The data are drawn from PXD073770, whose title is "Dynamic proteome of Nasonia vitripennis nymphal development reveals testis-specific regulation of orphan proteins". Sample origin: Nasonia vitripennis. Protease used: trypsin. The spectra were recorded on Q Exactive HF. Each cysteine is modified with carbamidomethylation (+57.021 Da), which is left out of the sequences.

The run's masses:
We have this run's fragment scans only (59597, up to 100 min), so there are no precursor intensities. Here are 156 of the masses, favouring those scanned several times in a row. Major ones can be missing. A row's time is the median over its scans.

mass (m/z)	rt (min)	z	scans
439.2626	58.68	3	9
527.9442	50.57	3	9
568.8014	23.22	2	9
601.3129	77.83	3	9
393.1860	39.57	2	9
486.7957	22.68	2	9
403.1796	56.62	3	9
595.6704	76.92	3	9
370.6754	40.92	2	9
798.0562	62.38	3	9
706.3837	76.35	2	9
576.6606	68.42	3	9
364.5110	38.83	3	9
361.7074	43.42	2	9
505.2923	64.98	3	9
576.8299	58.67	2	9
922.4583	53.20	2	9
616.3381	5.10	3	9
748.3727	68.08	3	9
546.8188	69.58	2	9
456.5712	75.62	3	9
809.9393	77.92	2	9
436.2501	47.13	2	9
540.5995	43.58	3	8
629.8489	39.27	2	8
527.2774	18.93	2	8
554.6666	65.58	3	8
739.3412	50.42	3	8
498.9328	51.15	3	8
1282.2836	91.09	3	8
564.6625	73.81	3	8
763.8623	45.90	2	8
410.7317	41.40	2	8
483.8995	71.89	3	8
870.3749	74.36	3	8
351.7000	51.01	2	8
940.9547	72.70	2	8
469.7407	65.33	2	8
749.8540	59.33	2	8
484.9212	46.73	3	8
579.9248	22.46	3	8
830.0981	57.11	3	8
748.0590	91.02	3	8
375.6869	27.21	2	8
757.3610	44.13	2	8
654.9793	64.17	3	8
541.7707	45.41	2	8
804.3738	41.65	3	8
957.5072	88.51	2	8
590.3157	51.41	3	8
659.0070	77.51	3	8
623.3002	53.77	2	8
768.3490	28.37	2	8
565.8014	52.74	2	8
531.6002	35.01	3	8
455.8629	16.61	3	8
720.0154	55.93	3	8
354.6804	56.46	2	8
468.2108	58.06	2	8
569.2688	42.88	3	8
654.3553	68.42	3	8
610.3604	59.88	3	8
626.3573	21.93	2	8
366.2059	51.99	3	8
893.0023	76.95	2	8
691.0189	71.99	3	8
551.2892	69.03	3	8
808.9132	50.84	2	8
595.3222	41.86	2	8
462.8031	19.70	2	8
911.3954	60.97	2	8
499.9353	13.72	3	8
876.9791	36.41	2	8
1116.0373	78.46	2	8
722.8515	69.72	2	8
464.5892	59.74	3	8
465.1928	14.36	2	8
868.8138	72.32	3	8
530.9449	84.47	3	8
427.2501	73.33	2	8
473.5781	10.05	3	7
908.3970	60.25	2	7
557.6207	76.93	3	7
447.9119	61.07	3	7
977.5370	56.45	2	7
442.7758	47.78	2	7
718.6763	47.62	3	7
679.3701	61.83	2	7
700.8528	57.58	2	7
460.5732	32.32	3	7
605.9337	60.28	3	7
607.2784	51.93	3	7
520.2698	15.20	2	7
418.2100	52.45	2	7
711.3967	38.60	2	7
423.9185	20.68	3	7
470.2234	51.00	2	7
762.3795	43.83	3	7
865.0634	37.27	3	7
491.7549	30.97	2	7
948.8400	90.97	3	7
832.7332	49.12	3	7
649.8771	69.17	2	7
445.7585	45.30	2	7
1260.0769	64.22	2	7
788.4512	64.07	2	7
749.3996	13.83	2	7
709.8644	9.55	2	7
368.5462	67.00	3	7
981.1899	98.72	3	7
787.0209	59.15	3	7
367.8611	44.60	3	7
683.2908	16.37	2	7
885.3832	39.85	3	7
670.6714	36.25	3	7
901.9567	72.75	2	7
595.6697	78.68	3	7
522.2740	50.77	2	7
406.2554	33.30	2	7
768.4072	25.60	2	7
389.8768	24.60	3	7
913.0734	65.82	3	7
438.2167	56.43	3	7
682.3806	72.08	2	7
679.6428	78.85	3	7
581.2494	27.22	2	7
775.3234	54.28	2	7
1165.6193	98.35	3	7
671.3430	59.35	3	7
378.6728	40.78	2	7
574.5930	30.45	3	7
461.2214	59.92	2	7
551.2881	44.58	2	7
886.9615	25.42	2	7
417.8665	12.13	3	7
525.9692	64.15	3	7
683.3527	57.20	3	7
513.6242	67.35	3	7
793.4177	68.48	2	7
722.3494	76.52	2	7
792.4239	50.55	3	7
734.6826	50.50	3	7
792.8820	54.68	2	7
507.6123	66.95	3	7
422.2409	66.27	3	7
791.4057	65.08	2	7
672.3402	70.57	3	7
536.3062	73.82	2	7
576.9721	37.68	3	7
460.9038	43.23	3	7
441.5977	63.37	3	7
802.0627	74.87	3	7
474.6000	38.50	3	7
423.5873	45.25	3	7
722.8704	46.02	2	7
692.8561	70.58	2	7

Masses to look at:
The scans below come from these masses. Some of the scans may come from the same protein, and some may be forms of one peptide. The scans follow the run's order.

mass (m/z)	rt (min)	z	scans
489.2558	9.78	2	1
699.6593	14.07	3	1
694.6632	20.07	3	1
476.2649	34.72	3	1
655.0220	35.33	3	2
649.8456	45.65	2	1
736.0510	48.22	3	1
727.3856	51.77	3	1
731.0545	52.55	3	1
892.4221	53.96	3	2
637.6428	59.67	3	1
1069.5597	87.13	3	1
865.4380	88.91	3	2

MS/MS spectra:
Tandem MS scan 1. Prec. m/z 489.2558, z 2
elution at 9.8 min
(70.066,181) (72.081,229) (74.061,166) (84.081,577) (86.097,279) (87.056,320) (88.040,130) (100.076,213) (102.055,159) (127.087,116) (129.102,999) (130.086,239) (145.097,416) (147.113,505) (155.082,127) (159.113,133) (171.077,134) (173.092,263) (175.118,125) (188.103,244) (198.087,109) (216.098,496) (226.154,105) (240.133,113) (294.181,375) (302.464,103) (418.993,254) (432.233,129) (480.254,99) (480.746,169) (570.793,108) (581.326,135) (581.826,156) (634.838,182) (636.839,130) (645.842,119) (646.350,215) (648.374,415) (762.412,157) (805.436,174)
Leading candidate: NTNPKEFK
Estimated confidence: confident, 99%
Source protein: Class II aldolase/adducin N-terminal domain-containing protein (A0A7M7QTU0)
Fragment assignments: 147.11: y1 | 294.18: y2 | 648.37: y5 | 762.41: y6 | 432.23: y7++ | 216.10: b2 | 129.10: y1-H2O | 130.09: y1-NH3 | 198.09: b2-H2O | 87.06: a1 | 188.10: a2 | 480.25: p-H2O++ | 480.75: p-NH3++ | 70.07: Imm-P | 74.06: Imm-T | 84.08: Imm-K-NH3 | 102.06: Imm-E

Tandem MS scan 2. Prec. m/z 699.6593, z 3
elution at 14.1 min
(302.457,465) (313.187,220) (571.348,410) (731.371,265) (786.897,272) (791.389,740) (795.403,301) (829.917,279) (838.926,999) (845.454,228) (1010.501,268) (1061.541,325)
Leading candidate: EGSM[+15.9949]SQDVSVSEESPKKEK
Estimated confidence: possible, 60%
Source protein: Class II aldolase/adducin N-terminal domain-containing protein (A0A7M7QTU0), if the peptide is right
Fragment assignments: 1061.54: y9 | 731.37: y13++ | 795.40: y14++ | 838.93: y15++ | 786.90: y14-NH3++ | 829.92: y15-H2O++ | 313.19: int. SPK

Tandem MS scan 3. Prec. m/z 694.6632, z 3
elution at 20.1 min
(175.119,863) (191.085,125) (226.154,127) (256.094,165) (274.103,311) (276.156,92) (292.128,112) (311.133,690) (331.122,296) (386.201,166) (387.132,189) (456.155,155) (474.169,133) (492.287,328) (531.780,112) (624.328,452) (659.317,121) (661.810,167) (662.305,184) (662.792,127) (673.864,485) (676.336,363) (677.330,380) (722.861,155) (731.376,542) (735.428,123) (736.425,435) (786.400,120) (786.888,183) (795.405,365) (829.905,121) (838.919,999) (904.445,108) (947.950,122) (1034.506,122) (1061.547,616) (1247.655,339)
Leading candidate: EGSMSQDVSVSEESPKKEK with an M+1 precursor
Estimated confidence: confident, 99%
Source protein: Class II aldolase/adducin N-terminal domain-containing protein (A0A7M7QTU0)
Fragment assignments: 276.16: y2 | 1061.55: y9 | 1247.66: y11 | 624.33: y11++ | 673.86: y12++ | 731.38: y13++ | 795.41: y14++ | 838.92: y15++ | 904.45: y16++ | 947.95: y17++ | 274.10: b3 | 722.86: y13-NH3++ | 786.40: y14-H2O++ | 786.89: y14-NH3++ | 829.91: y15-H2O++ | 256.09: b3-H2O | 387.13: b4-H2O | 474.17: b5-H2O | 226.15: int. PK | 331.12: int. SQD

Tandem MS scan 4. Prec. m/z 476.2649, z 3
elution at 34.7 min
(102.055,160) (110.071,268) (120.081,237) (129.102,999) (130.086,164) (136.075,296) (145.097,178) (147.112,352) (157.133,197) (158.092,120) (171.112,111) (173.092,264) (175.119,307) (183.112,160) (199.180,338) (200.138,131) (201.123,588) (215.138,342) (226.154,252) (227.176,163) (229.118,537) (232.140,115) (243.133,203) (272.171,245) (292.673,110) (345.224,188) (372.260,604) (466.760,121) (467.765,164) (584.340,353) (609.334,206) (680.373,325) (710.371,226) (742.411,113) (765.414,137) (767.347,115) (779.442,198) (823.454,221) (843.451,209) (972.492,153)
Leading candidate: VEILETGTPDPKK
Estimated confidence: confident, 99%
Source protein: Class II aldolase/adducin N-terminal domain-containing protein (A0A7M7QTU0)
Fragment assignments: 147.11: y1 | 372.26: y3 | 292.67: y5++ | 972.49: y9 | 229.12: b2 | 584.34: b5 | 742.41: b7 | 843.45: b8 | 129.10: y1-H2O | 130.09: y1-NH3 | 201.12: a2 | 102.06: Imm-E

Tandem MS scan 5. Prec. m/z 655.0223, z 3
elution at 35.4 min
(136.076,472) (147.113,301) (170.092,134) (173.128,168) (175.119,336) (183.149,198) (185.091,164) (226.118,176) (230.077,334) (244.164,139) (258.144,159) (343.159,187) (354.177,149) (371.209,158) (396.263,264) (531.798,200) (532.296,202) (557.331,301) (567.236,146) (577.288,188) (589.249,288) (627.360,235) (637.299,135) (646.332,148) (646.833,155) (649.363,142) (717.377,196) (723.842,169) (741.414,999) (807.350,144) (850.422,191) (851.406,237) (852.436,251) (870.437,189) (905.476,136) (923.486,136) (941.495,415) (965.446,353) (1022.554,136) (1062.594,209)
Leading candidate: KAPVPQQSSVAEPSPLAEK
Estimated confidence: probable, 90%
Source protein: Class II aldolase/adducin N-terminal domain-containing protein (A0A7M7QTU0)
Fragment assignments: 147.11: y1 | 557.33: y5 | 741.41: y7 | 371.21: y7++ | 941.50: y9 | 396.26: b4 | 923.49: b9 | 1022.55: b10 | 258.14: y2-H2O | 852.44: y8-H2O | 905.48: b9-H2O | 354.18: int. PQQ

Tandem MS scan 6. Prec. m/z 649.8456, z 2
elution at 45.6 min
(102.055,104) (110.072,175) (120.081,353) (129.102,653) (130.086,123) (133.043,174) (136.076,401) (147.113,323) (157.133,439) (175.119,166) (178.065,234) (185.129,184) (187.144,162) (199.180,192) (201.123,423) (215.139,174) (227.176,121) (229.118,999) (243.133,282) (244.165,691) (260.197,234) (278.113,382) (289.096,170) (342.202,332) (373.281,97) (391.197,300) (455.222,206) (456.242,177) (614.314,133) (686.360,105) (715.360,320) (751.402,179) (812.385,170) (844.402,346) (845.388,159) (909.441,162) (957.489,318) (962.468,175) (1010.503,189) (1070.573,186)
Compared with scan 4, this peptide measures about 128.10 Da lighter. Recurring here: that scan's b2 and y1. Shifted by that mass: scan 4's y3 to 244.17 (y2 here), y9 to 844.40 (y8 here).
Leading candidate: VEILETGTPDPK
Estimated confidence: confident, 99%
Source protein: Class II aldolase/adducin N-terminal domain-containing protein (A0A7M7QTU0)
Fragment assignments: 147.11: y1 | 244.17: y2 | 456.24: y4 | 614.31: y6 | 715.36: y7 | 844.40: y8 | 957.49: y9 | 1070.57: y10 | 229.12: b2 | 342.20: b3 | 129.10: y1-H2O | 130.09: y1-NH3 | 201.12: a2 | 199.18: int. IL-CO | 215.14: int. EI-CO | 227.18: int. IL | 243.13: int. EI | 102.06: Imm-E

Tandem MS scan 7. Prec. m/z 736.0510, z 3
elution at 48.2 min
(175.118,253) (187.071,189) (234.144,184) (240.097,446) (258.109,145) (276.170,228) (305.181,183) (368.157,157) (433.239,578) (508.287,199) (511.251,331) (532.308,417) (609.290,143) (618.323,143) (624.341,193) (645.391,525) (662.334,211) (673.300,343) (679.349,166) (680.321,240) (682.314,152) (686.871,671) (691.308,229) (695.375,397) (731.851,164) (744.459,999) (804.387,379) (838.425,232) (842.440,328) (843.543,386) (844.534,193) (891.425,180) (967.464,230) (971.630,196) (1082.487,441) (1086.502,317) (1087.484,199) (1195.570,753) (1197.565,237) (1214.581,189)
Leading candidate: KM[+15.9949]QDATISGTGEQVVLVGAASK
Estimated confidence: probable, 90%
Source protein: Class II aldolase/adducin N-terminal domain-containing protein (A0A7M7QTU0)
Fragment assignments: 234.14: y2 | 305.18: y3 | 433.24: y5 | 532.31: y6 | 645.39: y7 | 744.46: y8 | 691.31: b6 | 804.39: b7 | 891.43: b8 | 682.31: b13++ | 731.85: b14++ | 673.30: b6-H2O

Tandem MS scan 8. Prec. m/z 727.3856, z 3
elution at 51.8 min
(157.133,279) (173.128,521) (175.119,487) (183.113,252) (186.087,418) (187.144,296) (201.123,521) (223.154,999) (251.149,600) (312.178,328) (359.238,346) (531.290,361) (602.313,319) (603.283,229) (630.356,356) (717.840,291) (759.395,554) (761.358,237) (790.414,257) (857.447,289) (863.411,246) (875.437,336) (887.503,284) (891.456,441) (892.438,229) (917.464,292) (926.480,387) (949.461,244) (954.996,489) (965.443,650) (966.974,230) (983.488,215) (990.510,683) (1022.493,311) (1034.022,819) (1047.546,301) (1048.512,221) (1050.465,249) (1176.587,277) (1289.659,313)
Leading candidate: ISAGPQSHILEGVTWEEAKK
Estimated confidence: confident, 99%
Source protein: Class II aldolase/adducin N-terminal domain-containing protein (A0A7M7QTU0)
Fragment assignments: 790.41: y6 | 990.51: y8 | 1047.55: y9 | 1176.59: y10 | 926.48: y16++ | 955.00: y17++ | 1034.02: y19++ | 201.12: b2 | 891.46: b9 | 1289.66: b13 | 917.46: y16-H2O++ | 183.11: b2-H2O | 761.36: b8-NH3 | 173.13: a2
Likely co-fragmented peptide: HIDTASFYDNEKEVGDAIR/3 at m/z 727.35, with 175.12: y1 | 251.15: b2 | 359.24: y3 | 531.29: y5 | 630.36: y6 | 759.40: y7

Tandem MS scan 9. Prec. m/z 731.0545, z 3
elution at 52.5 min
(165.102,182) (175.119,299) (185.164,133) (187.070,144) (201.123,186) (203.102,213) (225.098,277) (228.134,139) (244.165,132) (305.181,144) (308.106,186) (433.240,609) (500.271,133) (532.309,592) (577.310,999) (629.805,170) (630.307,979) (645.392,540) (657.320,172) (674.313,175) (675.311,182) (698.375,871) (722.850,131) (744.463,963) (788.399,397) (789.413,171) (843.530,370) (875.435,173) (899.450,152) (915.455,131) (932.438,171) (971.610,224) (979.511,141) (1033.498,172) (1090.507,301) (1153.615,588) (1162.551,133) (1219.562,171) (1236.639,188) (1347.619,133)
Leading candidate: KMQDATISGTGEQVVLVGAASK with an M+1 precursor
Estimated confidence: confident, 99%
Source protein: Class II aldolase/adducin N-terminal domain-containing protein (A0A7M7QTU0)
Fragment assignments: 305.18: y3 | 433.24: y5 | 532.31: y6 | 645.39: y7 | 744.46: y8 | 843.53: y9 | 675.31: b6 | 788.40: b7 | 875.44: b8 | 1033.50: b10 | 1090.51: b11 | 1219.56: b12 | 1347.62: b13 | 674.31: b13++ | 899.45: b18-NH3++ | 187.07: int. DA | 201.12: int. IS | 228.13: int. QV

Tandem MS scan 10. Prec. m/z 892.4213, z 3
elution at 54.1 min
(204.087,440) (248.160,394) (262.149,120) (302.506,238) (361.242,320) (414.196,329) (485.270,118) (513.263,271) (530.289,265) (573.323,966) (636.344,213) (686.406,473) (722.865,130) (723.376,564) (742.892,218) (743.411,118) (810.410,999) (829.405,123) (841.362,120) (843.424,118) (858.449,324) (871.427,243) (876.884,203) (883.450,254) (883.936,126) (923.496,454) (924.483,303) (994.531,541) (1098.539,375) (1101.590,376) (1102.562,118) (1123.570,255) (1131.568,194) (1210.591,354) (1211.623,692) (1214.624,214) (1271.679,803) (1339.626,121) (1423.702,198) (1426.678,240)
Leading candidate: KTKGDPYDESQSESEALSSFNISR
Estimated confidence: probable, 90%
Source protein: Class II aldolase/adducin N-terminal domain-containing protein (A0A7M7QTU0)
Fragment assignments: 262.15: y2 | 636.34: y5 | 723.38: y6 | 810.41: y7 | 923.50: y8 | 994.53: y9 | 1123.57: y10 | 1210.59: y11 | 1339.63: y12 | 1426.68: y13 | 530.29: b5 | 841.36: b15++ | 876.88: b16++ | 513.26: b5-NH3

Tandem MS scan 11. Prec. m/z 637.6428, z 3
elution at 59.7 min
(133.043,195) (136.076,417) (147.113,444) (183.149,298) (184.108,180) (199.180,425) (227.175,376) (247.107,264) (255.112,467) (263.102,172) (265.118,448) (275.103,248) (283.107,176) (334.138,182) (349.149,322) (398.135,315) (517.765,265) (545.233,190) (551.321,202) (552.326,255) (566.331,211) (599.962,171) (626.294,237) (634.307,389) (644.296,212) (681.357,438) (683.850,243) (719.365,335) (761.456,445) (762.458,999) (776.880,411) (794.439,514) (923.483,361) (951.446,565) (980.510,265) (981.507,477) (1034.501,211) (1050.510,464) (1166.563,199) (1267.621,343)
Leading candidate: NPFDAVTDQELDQYKK
Estimated confidence: confident, 99%
Source protein: Class II aldolase/adducin N-terminal domain-containing protein (A0A7M7QTU0)
Fragment assignments: 147.11: y1 | 566.33: y4 | 681.36: y5 | 794.44: y6 | 923.48: y7 | 1166.56: y9 | 1267.62: y10 | 634.31: y10++ | 683.85: y11++ | 719.37: y12++ | 776.88: y13++ | 545.23: b5 | 644.30: b6 | 1034.50: y8-NH3 | 517.77: y8-NH3++ | 626.29: b6-H2O | 184.11: a2 | 263.10: int. FD | 334.14: int. FDA | 136.08: Imm-Y

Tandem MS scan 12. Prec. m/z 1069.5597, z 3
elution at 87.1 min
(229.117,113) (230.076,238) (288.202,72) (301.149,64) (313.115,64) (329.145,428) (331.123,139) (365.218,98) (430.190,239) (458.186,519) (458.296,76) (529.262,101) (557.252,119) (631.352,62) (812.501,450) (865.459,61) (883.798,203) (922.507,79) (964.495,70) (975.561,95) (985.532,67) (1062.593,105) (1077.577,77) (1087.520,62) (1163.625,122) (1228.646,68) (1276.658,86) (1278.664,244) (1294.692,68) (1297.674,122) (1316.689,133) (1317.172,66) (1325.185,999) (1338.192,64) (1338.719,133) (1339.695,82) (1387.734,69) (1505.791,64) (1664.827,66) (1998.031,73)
Leading candidate: NDVEVPPAVSSLGYLLEEEELYKQGLWK with an M+1 precursor
Estimated confidence: probable, 90%
Source protein: Class II aldolase/adducin N-terminal domain-containing protein (A0A7M7QTU0)
Fragment assignments: 631.35: y5 | 922.51: y7 | 1664.83: y13 | 1998.03: y16 | 1276.66: y22++ | 1325.19: y23++ | 230.08: b2 | 329.15: b3 | 458.19: b4 | 557.25: b5 | 1316.69: y23-NH3++ | 301.15: a3 | 430.19: a4 | 529.26: a5 | 229.12: int. VE | 365.22: int. VPPA

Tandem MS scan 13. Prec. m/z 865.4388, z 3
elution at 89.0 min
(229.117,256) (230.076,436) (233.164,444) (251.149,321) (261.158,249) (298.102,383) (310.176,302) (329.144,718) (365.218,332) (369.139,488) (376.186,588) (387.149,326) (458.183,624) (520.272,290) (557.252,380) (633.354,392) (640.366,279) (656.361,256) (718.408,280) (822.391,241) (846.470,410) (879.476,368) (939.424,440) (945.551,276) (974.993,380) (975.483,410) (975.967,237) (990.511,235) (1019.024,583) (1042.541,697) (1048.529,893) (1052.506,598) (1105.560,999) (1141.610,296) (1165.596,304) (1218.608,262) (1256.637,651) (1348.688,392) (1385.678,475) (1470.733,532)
Leading candidate: NDVEVPPAVSSLGYLLEEEELYK with an M+1 precursor
Estimated confidence: probable, 90%
Source protein: Class II aldolase/adducin N-terminal domain-containing protein (A0A7M7QTU0)
Fragment assignments: 310.18: y2 | 939.42: y7 | 1052.51: y8 | 1165.60: y9 | 1385.68: y11 | 1019.02: y18++ | 230.08: b2 | 329.14: b3 | 458.18: b4 | 557.25: b5 | 822.39: b8 | 365.22: int. VPPA

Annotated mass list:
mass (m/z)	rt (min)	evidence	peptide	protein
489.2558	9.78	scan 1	NTNPKEFK	Class II aldolase/adducin N-terminal domain-containing protein (A0A7M7QTU0)
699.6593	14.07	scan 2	EGSM[+15.9949]SQDVSVSEESPKKEK (uncertain)	Class II aldolase/adducin N-terminal domain-containing protein (A0A7M7QTU0), if the peptide is right
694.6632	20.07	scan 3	EGSMSQDVSVSEESPKKEK with an M+1 precursor	Class II aldolase/adducin N-terminal domain-containing protein (A0A7M7QTU0)
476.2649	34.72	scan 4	VEILETGTPDPKK	Class II aldolase/adducin N-terminal domain-containing protein (A0A7M7QTU0)
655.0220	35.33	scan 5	KAPVPQQSSVAEPSPLAEK	Class II aldolase/adducin N-terminal domain-containing protein (A0A7M7QTU0)
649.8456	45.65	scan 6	VEILETGTPDPK	Class II aldolase/adducin N-terminal domain-containing protein (A0A7M7QTU0)
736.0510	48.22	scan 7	KM[+15.9949]QDATISGTGEQVVLVGAASK	Class II aldolase/adducin N-terminal domain-containing protein (A0A7M7QTU0)
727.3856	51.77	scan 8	ISAGPQSHILEGVTWEEAKK	Class II aldolase/adducin N-terminal domain-containing protein (A0A7M7QTU0)
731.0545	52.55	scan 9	KMQDATISGTGEQVVLVGAASK with an M+1 precursor	Class II aldolase/adducin N-terminal domain-containing protein (A0A7M7QTU0)
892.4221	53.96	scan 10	KTKGDPYDESQSESEALSSFNISR	Class II aldolase/adducin N-terminal domain-containing protein (A0A7M7QTU0)
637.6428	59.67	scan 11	NPFDAVTDQELDQYKK	Class II aldolase/adducin N-terminal domain-containing protein (A0A7M7QTU0)
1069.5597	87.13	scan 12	NDVEVPPAVSSLGYLLEEEELYKQGLWK with an M+1 precursor	Class II aldolase/adducin N-terminal domain-containing protein (A0A7M7QTU0)
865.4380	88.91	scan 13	NDVEVPPAVSSLGYLLEEEELYK with an M+1 precursor	Class II aldolase/adducin N-terminal domain-containing protein (A0A7M7QTU0)

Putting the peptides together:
- Scans 1, 3, 4, 5, 6, 7, 8, 9, 10, 11, 12 and 13: 11 peptides of Class II aldolase/adducin N-terminal domain-containing protein (A0A7M7QTU0). These scans cover residues 377-395, 439-466, 487-499, 528-535, 550-590, 611-626, 631-654 and 786-804 of its 828 residues. Scan 2 may belong here too.